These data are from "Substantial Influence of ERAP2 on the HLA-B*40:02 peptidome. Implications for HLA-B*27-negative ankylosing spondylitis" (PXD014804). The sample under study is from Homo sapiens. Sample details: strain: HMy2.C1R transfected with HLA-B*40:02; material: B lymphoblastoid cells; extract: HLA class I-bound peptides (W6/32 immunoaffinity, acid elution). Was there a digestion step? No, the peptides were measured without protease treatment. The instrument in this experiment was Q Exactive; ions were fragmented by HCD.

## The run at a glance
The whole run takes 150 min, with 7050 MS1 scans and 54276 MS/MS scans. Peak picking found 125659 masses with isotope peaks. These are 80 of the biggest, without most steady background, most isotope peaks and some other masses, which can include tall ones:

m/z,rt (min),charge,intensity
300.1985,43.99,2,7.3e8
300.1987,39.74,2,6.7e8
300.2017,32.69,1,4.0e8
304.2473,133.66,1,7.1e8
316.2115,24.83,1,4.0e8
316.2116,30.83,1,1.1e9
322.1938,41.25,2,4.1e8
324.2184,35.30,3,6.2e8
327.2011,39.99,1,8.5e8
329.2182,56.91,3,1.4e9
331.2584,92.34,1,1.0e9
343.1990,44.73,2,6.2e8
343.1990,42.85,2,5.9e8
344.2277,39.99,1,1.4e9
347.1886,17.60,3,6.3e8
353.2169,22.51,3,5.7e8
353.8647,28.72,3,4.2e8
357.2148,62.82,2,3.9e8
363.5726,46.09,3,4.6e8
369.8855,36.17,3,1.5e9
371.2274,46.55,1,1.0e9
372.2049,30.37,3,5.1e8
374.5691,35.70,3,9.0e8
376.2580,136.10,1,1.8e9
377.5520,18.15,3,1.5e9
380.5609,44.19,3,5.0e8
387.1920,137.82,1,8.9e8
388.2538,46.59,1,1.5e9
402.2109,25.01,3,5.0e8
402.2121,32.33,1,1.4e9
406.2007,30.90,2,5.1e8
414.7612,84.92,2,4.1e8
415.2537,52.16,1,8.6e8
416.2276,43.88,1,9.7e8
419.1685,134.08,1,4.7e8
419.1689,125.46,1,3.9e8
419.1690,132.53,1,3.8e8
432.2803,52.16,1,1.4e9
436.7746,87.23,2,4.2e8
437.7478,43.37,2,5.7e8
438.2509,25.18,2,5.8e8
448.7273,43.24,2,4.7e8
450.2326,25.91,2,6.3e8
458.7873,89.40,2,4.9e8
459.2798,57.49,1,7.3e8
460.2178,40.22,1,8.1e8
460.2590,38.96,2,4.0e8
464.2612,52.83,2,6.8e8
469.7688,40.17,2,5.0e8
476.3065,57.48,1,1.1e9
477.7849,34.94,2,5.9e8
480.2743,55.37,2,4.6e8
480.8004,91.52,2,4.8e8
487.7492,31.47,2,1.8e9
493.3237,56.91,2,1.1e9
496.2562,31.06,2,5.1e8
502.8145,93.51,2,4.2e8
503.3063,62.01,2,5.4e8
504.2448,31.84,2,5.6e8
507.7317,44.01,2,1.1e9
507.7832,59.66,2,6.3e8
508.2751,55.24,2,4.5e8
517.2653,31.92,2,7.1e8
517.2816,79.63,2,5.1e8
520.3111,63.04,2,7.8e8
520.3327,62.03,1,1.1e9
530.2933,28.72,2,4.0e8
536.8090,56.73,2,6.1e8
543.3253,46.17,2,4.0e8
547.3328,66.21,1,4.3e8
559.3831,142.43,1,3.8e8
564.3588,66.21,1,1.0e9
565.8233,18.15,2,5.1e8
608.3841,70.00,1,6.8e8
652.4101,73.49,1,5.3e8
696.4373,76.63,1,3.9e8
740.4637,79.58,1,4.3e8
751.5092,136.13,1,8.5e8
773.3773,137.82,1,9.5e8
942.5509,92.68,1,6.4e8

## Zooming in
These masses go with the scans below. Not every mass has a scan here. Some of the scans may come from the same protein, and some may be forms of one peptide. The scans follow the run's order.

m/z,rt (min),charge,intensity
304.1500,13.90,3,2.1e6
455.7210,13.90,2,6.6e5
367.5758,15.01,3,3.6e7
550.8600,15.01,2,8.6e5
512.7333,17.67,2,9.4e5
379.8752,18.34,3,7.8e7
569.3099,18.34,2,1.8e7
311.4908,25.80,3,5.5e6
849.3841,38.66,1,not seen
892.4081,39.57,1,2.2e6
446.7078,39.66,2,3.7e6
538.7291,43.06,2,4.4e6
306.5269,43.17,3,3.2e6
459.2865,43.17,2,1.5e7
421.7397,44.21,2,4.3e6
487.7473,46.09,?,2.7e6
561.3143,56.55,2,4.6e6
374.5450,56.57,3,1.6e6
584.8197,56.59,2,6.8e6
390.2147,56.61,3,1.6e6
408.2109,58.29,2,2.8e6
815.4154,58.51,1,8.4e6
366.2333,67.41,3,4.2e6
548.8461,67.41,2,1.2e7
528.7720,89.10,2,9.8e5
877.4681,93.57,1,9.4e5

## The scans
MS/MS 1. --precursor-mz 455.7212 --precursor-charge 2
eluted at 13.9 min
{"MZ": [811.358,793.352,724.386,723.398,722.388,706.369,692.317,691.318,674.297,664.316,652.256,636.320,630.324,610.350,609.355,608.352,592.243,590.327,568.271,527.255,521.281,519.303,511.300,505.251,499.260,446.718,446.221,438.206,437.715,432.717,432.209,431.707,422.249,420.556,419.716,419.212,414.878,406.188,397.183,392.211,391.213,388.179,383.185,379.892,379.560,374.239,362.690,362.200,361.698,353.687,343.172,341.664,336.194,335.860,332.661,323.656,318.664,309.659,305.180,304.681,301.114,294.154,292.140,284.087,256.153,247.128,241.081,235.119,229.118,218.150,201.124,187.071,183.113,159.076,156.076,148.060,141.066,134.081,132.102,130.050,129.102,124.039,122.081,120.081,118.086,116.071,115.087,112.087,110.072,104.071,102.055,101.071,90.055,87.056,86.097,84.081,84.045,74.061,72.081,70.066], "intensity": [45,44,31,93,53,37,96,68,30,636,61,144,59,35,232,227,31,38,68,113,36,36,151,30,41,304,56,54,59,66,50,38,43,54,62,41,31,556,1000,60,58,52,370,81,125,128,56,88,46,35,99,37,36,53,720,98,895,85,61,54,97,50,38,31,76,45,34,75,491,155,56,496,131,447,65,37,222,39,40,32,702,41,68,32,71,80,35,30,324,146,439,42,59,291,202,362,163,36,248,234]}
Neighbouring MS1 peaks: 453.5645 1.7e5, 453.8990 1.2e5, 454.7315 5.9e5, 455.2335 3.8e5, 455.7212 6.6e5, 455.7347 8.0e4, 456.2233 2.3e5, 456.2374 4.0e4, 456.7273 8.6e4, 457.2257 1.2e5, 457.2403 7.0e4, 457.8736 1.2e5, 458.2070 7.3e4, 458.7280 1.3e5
Peak labels: y1 118.086, y2 247.128, y5 568.271, y6²⁺ 362.690, b2 187.071, b3 343.172, b5 527.255, b6 664.316, b6²⁺ 332.661, b7 793.352, b7²⁺ 397.183, y2-H2O 229.118, y6-H2O²⁺ 353.687, b6-H2O²⁺ 323.656, b7-H2O²⁺ 388.179, a2 159.076, a5 499.260, a6 636.320, p-H2O²⁺ 446.718, imm. P 70.066, imm. V 72.081, imm. E-H2O 84.045, imm. E 102.055, imm. H 110.072, imm. R-NH3 112.087
Rank 1: GERPSHEV, fairly high, 95%
Likely interfering peptide: GENPHGVKA (2+, m/z 454.73): y1 90.055, y2 218.150, b3 301.114, y4 374.239, y5 511.300, b6 592.243, y6 608.352, b7 691.318, y7 722.388

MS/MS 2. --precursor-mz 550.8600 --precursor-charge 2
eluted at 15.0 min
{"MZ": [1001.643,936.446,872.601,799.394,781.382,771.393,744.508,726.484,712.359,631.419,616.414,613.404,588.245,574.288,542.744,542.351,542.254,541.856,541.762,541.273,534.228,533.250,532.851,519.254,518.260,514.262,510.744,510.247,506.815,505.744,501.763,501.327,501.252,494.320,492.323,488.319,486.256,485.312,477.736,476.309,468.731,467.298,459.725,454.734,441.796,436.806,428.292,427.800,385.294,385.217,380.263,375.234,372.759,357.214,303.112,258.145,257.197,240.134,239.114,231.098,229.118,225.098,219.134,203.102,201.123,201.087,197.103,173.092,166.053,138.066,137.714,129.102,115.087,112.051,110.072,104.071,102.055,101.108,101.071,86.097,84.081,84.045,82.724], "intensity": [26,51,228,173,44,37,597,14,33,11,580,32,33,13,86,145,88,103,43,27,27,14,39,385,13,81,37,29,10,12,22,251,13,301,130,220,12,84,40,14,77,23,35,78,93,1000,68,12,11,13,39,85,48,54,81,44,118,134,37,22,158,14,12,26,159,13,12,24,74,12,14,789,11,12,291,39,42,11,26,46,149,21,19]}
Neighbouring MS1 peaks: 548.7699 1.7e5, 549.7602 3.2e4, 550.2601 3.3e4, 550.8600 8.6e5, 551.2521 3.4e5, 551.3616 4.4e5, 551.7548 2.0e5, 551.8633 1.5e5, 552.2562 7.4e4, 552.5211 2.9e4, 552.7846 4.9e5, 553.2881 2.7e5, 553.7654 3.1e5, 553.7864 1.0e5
Peak labels: y2 219.134, y3 375.234, y4 488.319, y5 616.414, y6 744.508, y6²⁺ 372.759, y7 872.601, y7²⁺ 436.806, y8 1001.643, y8²⁺ 501.327, b2 229.118, b3 357.214, b4 485.312, b5 613.404, b6 726.484, b7²⁺ 441.796, y7-H2O²⁺ 427.800, y7-NH3²⁺ 428.292, y8-H2O²⁺ 492.323, b4-H2O 467.298, b8-H2O²⁺ 476.309, a2 201.123, p-H2O²⁺ 541.856, p-NH3²⁺ 542.351, internal EK-H2O 240.134, internal KK 257.197, internal EK 258.145, internal KKK 385.294, imm. E-H2O 84.045, imm. K-NH3 84.081, imm. L/I 86.097, imm. K 101.108, imm. E 102.055
Rank 1: VEKKKIRSL, high, 99%

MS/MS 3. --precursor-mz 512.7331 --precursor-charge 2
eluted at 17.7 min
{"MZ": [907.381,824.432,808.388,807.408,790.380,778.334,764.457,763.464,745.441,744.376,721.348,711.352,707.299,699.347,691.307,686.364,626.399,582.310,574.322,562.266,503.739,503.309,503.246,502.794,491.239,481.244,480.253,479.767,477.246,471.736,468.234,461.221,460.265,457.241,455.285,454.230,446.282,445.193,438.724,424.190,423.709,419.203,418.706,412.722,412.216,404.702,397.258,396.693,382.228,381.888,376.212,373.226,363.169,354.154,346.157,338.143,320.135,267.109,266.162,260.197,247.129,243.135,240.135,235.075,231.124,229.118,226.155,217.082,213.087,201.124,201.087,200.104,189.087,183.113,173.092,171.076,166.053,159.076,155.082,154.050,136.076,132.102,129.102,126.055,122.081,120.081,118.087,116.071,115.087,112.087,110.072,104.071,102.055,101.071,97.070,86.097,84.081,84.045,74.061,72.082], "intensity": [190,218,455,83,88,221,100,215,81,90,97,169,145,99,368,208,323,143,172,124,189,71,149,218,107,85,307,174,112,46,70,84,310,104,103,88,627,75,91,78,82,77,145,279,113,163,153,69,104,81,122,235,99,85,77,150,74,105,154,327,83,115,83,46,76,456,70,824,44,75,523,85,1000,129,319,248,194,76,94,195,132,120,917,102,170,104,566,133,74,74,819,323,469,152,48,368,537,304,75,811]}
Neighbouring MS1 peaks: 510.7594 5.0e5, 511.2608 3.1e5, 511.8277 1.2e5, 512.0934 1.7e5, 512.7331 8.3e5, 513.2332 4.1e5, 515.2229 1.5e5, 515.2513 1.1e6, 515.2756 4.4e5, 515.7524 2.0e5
Peak labels: y1 118.087, y2 247.129, y5 574.322, y6 721.348, y7 808.388, y7²⁺ 404.702, b2 217.082, b6 707.299, b6²⁺ 354.154, b7 778.334, b8 907.381, y2-H2O 229.118, y7-H2O 790.380, b8-H2O²⁺ 445.193, a2 189.087, internal SM[Oxidation]K 363.169, internal KQAE 457.241, imm. V 72.082, imm. E-H2O 84.045, imm. K-NH3 84.081, imm. Q 101.071, imm. E 102.055
Rank 1: SESM[Oxidation]KQAEV, high, 99%

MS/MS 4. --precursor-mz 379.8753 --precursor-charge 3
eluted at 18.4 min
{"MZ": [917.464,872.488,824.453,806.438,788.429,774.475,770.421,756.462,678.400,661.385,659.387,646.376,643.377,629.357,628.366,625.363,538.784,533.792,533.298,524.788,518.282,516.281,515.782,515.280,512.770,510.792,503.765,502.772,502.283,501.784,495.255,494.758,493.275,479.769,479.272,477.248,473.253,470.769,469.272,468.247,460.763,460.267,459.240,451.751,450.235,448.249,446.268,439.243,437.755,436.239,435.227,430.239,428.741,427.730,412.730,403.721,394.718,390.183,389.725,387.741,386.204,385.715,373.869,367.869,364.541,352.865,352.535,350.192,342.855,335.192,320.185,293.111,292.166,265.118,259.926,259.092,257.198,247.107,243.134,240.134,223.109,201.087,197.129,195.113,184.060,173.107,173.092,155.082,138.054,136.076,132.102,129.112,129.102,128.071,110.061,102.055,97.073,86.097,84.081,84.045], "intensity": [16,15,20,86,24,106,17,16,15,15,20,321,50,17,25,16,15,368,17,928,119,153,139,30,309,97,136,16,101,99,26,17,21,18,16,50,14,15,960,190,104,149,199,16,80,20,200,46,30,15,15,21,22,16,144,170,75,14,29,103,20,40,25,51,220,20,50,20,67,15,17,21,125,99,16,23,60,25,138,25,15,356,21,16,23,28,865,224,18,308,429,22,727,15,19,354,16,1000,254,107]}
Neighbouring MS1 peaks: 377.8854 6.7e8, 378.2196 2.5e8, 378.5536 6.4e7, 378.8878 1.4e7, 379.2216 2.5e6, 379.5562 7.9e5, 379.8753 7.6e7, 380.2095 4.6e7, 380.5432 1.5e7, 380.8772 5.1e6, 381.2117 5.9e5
Peak labels: y1 132.102, y3 390.183, y4 518.282, y5 646.376, y6 774.475, y6²⁺ 387.741, y7²⁺ 469.272, y8²⁺ 533.792, b2 201.087, b7²⁺ 439.243, b8²⁺ 503.765, y2-H2O 243.134, y5-H2O 628.366, y5-NH3 629.357, y6-H2O 756.462, y7-H2O²⁺ 460.267, y7-NH3²⁺ 460.763, y8-H2O²⁺ 524.788, b7-H2O²⁺ 430.239, b8-H2O²⁺ 494.758, b8-NH3²⁺ 495.255, a2 173.092, p-H2O³⁺ 373.869, internal KK 257.198, internal EE 259.092, internal EY-CO 265.118, internal YK 292.166, internal EY 293.111, internal KKEE 515.280, imm. E-H2O 84.045, imm. K-NH3 84.081, imm. L/I 86.097, imm. E 102.055, imm. Y 136.076
Rank 1: AEYKKKEEL, high, 99%

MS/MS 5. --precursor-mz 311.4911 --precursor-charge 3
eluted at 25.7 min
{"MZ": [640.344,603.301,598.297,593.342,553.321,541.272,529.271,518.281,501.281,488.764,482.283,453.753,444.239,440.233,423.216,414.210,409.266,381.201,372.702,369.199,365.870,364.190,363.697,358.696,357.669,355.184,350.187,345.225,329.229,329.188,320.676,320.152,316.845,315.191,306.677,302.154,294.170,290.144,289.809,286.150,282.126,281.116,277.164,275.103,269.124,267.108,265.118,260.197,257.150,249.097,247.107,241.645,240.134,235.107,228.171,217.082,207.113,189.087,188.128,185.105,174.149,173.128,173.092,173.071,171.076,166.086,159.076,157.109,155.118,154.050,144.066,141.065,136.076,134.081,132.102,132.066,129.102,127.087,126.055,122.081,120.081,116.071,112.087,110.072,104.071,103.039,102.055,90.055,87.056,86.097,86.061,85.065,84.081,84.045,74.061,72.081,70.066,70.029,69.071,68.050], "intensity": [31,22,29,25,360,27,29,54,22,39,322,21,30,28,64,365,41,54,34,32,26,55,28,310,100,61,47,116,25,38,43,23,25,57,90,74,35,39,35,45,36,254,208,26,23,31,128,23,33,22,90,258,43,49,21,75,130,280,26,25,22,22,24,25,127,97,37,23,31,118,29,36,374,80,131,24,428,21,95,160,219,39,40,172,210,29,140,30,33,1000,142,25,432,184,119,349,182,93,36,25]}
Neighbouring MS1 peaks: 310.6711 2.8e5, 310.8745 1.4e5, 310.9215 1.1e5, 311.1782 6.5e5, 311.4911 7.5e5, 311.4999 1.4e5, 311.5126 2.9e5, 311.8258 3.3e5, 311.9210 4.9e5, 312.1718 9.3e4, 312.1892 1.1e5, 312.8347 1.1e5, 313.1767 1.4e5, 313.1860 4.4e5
Peak labels: y1 132.102, y3 345.225, y4 482.283, y4²⁺ 241.645, y5 553.321, y5²⁺ 277.164, y6²⁺ 358.696, y7²⁺ 423.216, b2 217.082, y7-H2O²⁺ 414.210, a2 189.087, internal YA-CO 207.113, internal YA 235.107, imm. E-H2O 84.045, imm. L/I 86.097, imm. E 102.055, imm. H 110.072, imm. R-NH3 112.087, imm. Y 136.076
Rank 1: SEYAHRGL, high, 99%

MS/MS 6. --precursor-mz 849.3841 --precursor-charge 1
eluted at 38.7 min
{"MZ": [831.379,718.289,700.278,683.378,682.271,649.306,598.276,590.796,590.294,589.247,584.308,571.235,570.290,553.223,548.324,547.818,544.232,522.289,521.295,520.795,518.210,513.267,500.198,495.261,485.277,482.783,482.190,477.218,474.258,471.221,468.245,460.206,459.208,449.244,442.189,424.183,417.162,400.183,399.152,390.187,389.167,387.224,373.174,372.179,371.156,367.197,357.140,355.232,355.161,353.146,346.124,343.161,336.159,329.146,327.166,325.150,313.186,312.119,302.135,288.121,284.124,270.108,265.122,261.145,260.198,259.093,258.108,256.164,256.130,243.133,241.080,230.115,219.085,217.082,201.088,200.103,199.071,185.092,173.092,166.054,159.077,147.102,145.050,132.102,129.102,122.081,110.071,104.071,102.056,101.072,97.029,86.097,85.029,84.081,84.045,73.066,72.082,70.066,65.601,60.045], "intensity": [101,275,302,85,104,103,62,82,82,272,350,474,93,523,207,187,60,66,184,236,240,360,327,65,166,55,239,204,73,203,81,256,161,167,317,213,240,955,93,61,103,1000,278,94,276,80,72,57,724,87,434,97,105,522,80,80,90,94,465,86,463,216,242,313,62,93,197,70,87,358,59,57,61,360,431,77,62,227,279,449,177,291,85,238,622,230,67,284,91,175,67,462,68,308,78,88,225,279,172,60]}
Peak labels: y1 132.102, y2 261.145, y3 390.187, y4 477.218, y6 649.306, b2 201.088, b3 302.135, b4 373.174, b5 460.206, b6 589.247, b7 718.289, y2-H2O 243.133, y3-H2O 372.179, y4-H2O 459.208, b4-H2O 355.161, b5-H2O 442.189, b6-H2O 571.235, b7-H2O 700.278, a2 173.092, p-H2O 831.379, internal ASE-H2O 270.108, internal ASE 288.121, internal SEE 346.124, internal ETAS 389.167, internal ASEE 417.162, imm. S 60.045, imm. E-H2O 84.045, imm. L/I 86.097, imm. E 102.056
Rank 1: AETASEEL, high, 99%

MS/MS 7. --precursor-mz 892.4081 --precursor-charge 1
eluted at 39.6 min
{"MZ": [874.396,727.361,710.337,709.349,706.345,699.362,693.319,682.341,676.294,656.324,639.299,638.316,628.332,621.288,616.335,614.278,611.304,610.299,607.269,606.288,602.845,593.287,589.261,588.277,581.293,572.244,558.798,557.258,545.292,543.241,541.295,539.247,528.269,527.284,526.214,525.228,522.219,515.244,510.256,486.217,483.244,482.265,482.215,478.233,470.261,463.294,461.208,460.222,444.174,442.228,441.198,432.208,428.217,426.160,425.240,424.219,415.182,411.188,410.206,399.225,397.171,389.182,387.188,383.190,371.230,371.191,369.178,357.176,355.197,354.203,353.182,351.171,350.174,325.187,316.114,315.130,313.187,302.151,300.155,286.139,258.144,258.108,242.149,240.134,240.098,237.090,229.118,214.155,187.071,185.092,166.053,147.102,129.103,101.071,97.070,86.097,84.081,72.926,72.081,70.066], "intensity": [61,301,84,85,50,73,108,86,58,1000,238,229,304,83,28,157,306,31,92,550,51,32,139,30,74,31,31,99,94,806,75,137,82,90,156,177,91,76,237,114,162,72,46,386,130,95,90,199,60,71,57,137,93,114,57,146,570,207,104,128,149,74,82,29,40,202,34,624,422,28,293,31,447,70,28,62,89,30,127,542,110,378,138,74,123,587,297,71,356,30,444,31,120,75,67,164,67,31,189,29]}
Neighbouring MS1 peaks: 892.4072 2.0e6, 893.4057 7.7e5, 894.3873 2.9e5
Peak labels: y1 166.053, y2 237.090, y3 350.174, y4 478.233, y5 607.269, y6 706.345, b2 187.071, b3 286.139, b4 415.182, b5 543.241, b6 656.324, b7 727.361, y4-H2O 460.222, y4-NH3 461.208, y5-H2O 589.261, b4-H2O 397.171, b5-H2O 525.228, b5-NH3 526.214, b6-H2O 638.316, b6-NH3 639.299, b7-H2O 709.349, b7-NH3 710.337, a3 258.144, a4 387.188, a5 515.244, a6 628.332, a7 699.362, p-H2O 874.396, internal QI-CO 214.155, internal EV 229.118, internal EQ-H2O 240.098, internal QI 242.149, internal EQ 258.108, internal QIA 313.187, internal EQI-H2O 353.182, internal VEQ 357.176, internal EQI 371.191, internal EQIA 442.228, internal VEQI 470.261, internal EVEQ 486.217, imm. V 72.081, imm. L/I 86.097, imm. Q 101.071
Rank 1: GEVEQIAM[Oxidation], high, 99%

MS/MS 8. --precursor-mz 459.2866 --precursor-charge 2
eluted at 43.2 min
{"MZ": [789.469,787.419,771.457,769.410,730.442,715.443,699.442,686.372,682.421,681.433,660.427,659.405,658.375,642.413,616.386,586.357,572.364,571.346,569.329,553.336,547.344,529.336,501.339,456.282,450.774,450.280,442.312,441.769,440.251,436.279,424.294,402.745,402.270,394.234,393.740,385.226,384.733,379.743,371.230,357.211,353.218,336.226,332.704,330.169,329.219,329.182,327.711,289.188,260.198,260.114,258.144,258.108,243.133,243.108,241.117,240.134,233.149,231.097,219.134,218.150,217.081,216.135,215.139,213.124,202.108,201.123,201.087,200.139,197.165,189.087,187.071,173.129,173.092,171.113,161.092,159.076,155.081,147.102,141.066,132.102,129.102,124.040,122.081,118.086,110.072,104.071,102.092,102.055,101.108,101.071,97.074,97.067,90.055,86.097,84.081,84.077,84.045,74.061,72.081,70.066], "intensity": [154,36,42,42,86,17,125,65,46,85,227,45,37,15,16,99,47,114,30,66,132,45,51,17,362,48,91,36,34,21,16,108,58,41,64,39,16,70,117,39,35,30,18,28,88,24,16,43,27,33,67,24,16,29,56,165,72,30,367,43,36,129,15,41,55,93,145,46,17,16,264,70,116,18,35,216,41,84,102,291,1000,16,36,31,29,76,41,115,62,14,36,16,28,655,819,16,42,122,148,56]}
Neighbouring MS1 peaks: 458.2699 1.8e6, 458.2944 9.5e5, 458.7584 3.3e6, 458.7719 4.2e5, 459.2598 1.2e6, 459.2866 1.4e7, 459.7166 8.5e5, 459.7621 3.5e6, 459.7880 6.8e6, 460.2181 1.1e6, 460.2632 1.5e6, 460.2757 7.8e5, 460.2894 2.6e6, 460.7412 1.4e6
Peak labels: y1 132.102, y2 219.134, y5 547.344, y6 660.427, y7 789.469, b2 258.144, b3 371.230, b5 586.357, b6 699.442, b7²⁺ 393.740, y2-H2O 201.123, y5-H2O 529.336, y6-H2O 642.413, y7-H2O 771.457, b2-H2O 240.134, b2-NH3 241.117, b3-H2O 353.218, b4-H2O 440.251, b5-NH3 569.329, b6-H2O 681.433, b6-NH3 682.421, b7-H2O²⁺ 384.733, b7-NH3²⁺ 385.226, a1 101.108, p-H2O²⁺ 450.280, p-NH3²⁺ 450.774, internal ISK 329.219, imm. E-H2O 84.045, imm. K-NH3 84.081, imm. L/I 86.097, imm. E 102.055
Rank 1: KEISKISL, high, 99%

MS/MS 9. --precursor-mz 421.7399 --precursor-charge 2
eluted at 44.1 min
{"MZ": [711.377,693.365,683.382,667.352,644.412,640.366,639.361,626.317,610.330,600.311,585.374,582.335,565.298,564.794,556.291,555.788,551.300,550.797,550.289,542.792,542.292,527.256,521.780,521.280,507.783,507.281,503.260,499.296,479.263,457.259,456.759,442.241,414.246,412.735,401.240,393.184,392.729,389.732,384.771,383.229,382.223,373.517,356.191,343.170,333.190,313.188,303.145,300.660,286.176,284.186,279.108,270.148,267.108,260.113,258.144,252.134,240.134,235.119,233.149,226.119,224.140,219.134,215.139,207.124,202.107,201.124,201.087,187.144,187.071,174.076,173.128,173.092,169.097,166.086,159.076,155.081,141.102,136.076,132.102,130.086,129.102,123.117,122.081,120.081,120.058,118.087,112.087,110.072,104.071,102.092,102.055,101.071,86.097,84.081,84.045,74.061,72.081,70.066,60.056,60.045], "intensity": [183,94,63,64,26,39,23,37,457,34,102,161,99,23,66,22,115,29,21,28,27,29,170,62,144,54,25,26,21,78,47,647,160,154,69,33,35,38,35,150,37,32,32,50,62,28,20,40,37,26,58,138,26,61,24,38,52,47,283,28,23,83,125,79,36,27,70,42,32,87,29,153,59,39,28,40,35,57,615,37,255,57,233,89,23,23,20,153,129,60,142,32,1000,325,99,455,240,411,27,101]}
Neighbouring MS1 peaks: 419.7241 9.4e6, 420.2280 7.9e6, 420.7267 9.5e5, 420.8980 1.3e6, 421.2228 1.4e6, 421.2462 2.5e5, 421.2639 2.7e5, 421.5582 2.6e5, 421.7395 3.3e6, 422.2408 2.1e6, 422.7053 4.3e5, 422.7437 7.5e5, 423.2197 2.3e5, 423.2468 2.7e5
Peak labels: y1 132.102, y2 233.149, y4 401.240, b3 343.170, b4 442.241, b5²⁺ 270.148, b6 610.330, b7 711.377, b7²⁺ 356.191, y2-H2O 215.139, y3-H2O 286.176, y4-H2O 383.229, b5-H2O 521.280, b7-H2O 693.365, a4 414.246, a6 582.335, a7 683.382, p-H2O²⁺ 412.735, internal PA-CO 141.102, internal AT-H2O 155.081, internal DA-CO 159.076, internal PA 169.097, internal AT 173.092, internal DA 187.071, imm. P 70.066, imm. V 72.081, imm. T 74.061, imm. L/I 86.097, imm. R-NH3 112.087
Rank 1: RDAVPATL, fairly high, 95%

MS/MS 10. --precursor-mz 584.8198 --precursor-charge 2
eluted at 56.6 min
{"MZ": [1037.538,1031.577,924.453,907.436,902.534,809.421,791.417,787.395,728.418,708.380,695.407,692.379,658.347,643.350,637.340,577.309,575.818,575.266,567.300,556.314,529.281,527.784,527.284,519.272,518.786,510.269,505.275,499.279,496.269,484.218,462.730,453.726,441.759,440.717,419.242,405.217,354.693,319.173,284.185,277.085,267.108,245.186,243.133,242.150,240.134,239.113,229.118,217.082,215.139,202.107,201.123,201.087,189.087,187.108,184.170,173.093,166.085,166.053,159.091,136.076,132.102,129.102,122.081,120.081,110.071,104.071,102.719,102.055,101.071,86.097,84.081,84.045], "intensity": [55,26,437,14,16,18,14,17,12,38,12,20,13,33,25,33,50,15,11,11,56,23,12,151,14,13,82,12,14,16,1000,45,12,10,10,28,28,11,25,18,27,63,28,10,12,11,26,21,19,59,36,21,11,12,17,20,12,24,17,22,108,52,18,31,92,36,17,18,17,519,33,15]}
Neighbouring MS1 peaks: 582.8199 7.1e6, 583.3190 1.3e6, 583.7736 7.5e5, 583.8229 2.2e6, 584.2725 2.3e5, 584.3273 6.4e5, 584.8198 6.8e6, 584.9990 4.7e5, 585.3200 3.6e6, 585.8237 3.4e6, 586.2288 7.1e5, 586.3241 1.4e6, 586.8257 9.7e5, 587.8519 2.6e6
Peak labels: y1 132.102, y2 245.186, y8 902.534, y9 1031.577, b2 267.108, b5 637.340, b5²⁺ 319.173, b6 708.380, b6²⁺ 354.693, b7 809.421, b7²⁺ 405.217, b8 924.453, b8²⁺ 462.730, b9 1037.538, b9²⁺ 519.272, y7-H2O 728.418, b7-H2O 791.417, b8-H2O²⁺ 453.726, b9-H2O²⁺ 510.269, a2 239.113, p-H2O²⁺ 575.818, internal AT 173.093, internal TD-CO 189.087, internal DI-CO 201.123, internal TL 215.139, internal TD 217.082, internal DI 229.118, imm. E-H2O 84.045, imm. L/I 86.097, imm. E 102.055, imm. H 110.071
Rank 1: HERTLATDIL, high, 99%

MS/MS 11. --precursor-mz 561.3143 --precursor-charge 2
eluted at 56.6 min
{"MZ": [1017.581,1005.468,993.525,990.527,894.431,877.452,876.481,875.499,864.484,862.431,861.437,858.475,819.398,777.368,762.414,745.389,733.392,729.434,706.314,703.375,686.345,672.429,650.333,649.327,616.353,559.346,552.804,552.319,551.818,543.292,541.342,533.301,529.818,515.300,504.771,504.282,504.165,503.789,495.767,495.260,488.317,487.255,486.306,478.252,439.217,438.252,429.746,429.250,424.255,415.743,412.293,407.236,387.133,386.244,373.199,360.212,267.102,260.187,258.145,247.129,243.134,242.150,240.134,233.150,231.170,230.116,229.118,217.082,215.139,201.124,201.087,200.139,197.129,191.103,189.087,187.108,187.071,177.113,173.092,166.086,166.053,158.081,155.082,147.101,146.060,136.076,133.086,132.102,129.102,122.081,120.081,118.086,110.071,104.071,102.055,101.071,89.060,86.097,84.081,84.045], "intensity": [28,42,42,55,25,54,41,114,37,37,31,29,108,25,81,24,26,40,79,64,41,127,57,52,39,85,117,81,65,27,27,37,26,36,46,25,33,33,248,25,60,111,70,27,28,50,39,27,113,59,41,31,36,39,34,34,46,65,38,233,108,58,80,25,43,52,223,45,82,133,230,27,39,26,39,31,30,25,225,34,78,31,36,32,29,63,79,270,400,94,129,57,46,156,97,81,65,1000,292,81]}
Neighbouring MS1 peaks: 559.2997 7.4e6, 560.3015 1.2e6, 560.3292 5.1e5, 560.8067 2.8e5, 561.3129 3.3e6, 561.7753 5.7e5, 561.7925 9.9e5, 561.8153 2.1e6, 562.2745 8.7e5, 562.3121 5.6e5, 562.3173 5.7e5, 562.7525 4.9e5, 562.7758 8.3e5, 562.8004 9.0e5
Peak labels: y1 132.102, y2 247.129, y3 360.212, y7 864.484, y8 993.525, b2 258.145, b3 386.244, b6 762.414, b7 875.499, b7²⁺ 438.252, b8 990.527, b8²⁺ 495.767, y2-H2O 229.118, b2-H2O 240.134, b4-H2O 515.300, b6-NH3 745.389, b6-NH3²⁺ 373.199, b7-NH3 858.475, b7-H2O²⁺ 429.250, b8-NH3²⁺ 487.255, p-NH3²⁺ 552.804, internal TQ 230.116, internal QL 242.150, imm. E-H2O 84.045, imm. K-NH3 84.081, imm. L/I 86.097, imm. Q 101.071, imm. E 102.055, imm. F 120.081
Rank 1: KEKFTQLDL, high, 99%

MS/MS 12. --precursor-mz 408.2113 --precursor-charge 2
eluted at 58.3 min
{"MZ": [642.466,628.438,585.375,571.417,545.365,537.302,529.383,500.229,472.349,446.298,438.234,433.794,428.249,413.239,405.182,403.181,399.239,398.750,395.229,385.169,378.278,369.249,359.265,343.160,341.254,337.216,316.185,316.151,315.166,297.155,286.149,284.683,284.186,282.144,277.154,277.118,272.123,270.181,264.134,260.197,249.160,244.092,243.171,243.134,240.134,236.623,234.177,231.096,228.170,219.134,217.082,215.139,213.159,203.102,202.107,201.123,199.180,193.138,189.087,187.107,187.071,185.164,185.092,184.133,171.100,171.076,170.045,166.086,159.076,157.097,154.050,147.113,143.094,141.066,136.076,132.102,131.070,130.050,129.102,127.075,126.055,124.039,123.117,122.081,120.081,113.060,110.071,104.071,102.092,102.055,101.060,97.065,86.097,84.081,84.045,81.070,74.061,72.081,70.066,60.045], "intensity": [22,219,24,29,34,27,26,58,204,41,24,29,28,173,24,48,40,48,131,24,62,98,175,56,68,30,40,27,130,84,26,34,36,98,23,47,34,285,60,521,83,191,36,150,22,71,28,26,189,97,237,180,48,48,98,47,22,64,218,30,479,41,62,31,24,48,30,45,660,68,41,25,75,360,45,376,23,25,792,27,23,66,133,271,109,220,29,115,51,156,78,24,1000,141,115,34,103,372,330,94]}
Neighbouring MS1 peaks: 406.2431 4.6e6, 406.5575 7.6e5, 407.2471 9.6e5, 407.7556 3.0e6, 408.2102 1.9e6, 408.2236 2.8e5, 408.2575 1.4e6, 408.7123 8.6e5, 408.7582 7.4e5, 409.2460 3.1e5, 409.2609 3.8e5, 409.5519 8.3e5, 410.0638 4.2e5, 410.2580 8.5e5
Peak labels: y1 132.102, y2 219.134, y3 316.185, y4 413.239, b2 217.082, b3 316.151, b4 403.181, y2-H2O 201.123, y4-H2O 395.229, b4-H2O 385.169, a1 60.045, a2 189.087, internal SPP-H2O 264.134, internal SPP 282.144, imm. P 70.066, imm. V 72.081, imm. E-H2O 84.045, imm. L/I 86.097, imm. E 102.055
Rank 1: SEVSPPSL, fairly high, 95%
Likely interfering peptide: GEGVIVKI (2+, m/z 407.76): b2 187.071, b3 244.092, y2 260.197, b4 343.160, y3 359.265, y4 472.349, y5 571.417, y6 628.438

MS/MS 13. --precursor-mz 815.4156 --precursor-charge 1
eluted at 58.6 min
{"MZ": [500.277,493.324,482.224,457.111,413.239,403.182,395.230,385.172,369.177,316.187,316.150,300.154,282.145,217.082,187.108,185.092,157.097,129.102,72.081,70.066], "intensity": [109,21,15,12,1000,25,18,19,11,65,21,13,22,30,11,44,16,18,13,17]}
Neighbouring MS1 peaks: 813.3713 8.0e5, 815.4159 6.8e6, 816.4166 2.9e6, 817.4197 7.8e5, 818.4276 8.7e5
Same neutral mass as scan 12, at another charge and at about the same time. Recurring here: scan 12's b2, b3, b4, y3 and y4.
Peak labels: y3 316.187, y4 413.239, y5 500.277, b2 217.082, b3 316.150, b4 403.182, y4-H2O 395.230, b4-H2O 385.172, b5-H2O 482.224, internal SP-CO 157.097, internal SP 185.092, internal VS 187.108, internal SPP 282.145, internal SPPS 369.177, imm. P 70.066, imm. V 72.081
Rank 1: SEVSPPSL, high, 99%

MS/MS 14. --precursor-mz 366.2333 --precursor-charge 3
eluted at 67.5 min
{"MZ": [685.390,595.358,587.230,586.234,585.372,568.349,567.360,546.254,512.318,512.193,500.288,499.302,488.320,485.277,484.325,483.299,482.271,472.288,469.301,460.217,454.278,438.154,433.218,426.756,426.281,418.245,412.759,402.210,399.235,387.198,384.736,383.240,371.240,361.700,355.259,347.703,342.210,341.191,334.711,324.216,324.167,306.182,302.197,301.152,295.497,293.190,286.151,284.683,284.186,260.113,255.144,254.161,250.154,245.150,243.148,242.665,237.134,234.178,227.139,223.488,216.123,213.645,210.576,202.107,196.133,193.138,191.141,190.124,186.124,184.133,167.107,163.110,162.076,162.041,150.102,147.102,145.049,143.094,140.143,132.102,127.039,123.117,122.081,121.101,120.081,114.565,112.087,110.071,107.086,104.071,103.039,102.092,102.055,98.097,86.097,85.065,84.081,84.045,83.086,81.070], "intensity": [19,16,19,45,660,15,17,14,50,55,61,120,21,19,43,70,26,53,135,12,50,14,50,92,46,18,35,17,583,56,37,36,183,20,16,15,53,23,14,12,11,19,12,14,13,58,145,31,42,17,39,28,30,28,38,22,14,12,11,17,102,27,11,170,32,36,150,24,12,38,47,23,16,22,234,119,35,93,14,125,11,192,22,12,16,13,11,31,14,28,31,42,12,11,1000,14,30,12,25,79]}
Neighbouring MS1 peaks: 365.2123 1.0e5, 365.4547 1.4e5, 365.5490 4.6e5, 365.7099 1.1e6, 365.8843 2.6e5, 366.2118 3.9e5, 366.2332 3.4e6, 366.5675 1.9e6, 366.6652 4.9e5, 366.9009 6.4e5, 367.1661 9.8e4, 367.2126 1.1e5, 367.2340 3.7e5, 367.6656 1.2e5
Peak labels: y1 132.102, y4 488.320, y5 585.372, y5²⁺ 293.190, b2 286.151, b3 399.235, b4 512.318, b6²⁺ 383.240, b7²⁺ 426.756, b8²⁺ 483.299, y5-H2O 567.360, y5-NH3 568.349, y5-H2O²⁺ 284.186, b7-NH3²⁺ 418.245, a3 371.240, a4 484.325, internal PR 254.161, internal PRS 341.191, internal IPRS 454.278, imm. E-H2O 84.045, imm. L/I 86.097, imm. E 102.055, imm. R-NH3 112.087
Rank 1: RELIPRSIL, high, 99%

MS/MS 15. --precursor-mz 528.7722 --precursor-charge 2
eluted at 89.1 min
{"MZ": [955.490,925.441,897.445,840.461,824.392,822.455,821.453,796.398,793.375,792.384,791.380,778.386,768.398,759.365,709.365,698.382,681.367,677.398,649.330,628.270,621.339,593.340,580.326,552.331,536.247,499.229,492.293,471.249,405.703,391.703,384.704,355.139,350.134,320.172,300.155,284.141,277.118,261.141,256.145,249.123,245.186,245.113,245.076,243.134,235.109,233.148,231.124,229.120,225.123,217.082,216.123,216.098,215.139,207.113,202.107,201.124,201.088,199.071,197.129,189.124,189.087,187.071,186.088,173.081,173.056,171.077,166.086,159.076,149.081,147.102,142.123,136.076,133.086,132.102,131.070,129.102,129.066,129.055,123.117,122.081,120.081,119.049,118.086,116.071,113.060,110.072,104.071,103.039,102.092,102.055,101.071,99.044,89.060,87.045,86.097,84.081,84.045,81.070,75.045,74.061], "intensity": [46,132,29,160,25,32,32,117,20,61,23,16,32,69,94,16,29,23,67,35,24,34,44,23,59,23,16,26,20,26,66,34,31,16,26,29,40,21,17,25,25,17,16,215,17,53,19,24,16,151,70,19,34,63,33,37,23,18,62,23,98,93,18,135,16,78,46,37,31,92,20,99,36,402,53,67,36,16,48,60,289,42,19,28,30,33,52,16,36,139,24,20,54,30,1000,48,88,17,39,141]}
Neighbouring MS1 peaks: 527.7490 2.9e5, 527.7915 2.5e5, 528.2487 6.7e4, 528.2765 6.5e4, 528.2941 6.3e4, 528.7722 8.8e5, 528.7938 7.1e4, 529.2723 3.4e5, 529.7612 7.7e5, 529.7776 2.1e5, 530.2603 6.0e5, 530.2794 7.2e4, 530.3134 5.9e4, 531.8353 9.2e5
Peak labels: y1 132.102, y2 261.141, y5 677.398, y6 840.461, y7 955.490, b2 217.082, b4 536.247, b5 649.330, b6 796.398, b7 925.441, y2-H2O 243.134, y6-H2O 822.455, b2-H2O 199.071, b6-H2O 778.386, a1 74.061, a2 189.087, a5 621.339, a7 897.445, internal FE-CO 249.123, internal FE 277.118, internal YR 320.172, internal YRIF 580.326, imm. E-H2O 84.045, imm. L/I 86.097, imm. E 102.055, imm. F 120.081, imm. Y 136.076
Rank 1: TDYRIFEL, high, 99%

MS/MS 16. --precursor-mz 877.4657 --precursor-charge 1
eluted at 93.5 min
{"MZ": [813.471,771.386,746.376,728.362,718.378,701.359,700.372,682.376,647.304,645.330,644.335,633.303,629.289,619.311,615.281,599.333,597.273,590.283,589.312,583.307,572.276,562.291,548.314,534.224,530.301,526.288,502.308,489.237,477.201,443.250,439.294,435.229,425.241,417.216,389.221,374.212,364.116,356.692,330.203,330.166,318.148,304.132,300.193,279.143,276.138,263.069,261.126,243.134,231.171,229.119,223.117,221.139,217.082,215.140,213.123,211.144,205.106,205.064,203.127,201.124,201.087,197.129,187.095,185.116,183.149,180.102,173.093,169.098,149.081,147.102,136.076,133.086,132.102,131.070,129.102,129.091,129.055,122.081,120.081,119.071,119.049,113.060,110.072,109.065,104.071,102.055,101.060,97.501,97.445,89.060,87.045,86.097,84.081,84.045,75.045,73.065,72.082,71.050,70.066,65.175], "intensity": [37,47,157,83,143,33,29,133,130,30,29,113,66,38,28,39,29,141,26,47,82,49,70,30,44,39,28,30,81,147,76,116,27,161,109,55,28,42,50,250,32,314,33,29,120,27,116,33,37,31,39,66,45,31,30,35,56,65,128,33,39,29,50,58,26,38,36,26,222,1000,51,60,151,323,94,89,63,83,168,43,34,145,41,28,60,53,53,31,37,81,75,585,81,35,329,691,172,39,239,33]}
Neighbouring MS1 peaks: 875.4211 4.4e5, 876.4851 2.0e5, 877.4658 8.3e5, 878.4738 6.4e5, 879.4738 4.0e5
Peak labels: y1 132.102, y2 231.171, y4 435.229, y5 548.314, b2 217.082, b3 330.166, b4 443.250, b5 590.283, b6 647.304, b7 746.376, y4-H2O 417.216, b4-H2O 425.241, b5-CH4SO 526.288, b5-H2O 572.276, b6-CH4SO 583.307, b7-CH4SO 682.376, b7-H2O 728.362, a5 562.291, a6 619.311, a7 718.378, p-CH4SO 813.471, internal M[Oxidation]GV 304.132, internal LM[Oxidation]G 318.148, internal ILM[Oxidation] 374.212, internal DILM[Oxidation] 489.237, imm. V 72.082, imm. L/I 86.097
Rank 1: TDILM[Oxidation]GVL, fairly high, 90%

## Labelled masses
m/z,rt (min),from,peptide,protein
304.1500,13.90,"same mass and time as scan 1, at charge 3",GERPSHEV,AQR
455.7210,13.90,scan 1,GERPSHEV,AQR
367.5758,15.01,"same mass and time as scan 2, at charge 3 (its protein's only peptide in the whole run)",VEKKKIRSL,MRPL33 (rests on one peptide)
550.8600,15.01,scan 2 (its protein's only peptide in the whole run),VEKKKIRSL,MRPL33 (rests on one peptide)
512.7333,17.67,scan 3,SESM[Oxidation]KQAEV,WDR35
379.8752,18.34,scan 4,AEYKKKEEL,SMC4
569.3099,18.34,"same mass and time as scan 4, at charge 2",AEYKKKEEL,SMC4
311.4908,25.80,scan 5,SEYAHRGL,PLIN3
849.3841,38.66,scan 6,AETASEEL,SMC4
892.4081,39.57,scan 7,GEVEQIAM[Oxidation],SMC4
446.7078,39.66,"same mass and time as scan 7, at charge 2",GEVEQIAM[Oxidation],SMC4
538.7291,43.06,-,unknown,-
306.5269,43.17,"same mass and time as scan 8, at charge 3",KEISKISL,SMC4
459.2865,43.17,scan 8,KEISKISL,SMC4
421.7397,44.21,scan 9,RDAVPATL,RNASEH2C
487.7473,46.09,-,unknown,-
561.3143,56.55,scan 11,KEKFTQLDL,SMC4
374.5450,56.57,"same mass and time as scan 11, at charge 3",KEKFTQLDL,SMC4
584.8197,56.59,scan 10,HERTLATDIL,DHX15
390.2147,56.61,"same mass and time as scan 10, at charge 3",HERTLATDIL,DHX15
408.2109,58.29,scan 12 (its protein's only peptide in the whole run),SEVSPPSL,STK10 (rests on one peptide)
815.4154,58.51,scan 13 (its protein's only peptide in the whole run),SEVSPPSL,STK10 (rests on one peptide)
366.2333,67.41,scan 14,RELIPRSIL,LDB1
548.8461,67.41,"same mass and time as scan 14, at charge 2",RELIPRSIL,LDB1
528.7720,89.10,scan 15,TDYRIFEL,LDB1
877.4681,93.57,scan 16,TDILM[Oxidation]GVL,DHX15

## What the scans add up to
- Scans 4, 6, 7, 8 and 11: 5 peptides of Structural maintenance of chromosomes protein 4 (SMC4, Q9NTJ3). These scans cover residues 46-53, 230-237, 387-395, 1037-1044 and 1094-1102 of its 1288 residues.
- Scans 10 and 16: 2 peptides of ATP-dependent RNA helicase DHX15 (DHX15, O43143). These scans cover residues 263-276 of its 795 residues.
- Scans 14 and 15: 2 peptides of LIM domain-binding protein 1 (LDB1, Q86U70). These scans cover residues 67-74 and 205-213 of its 411 residues.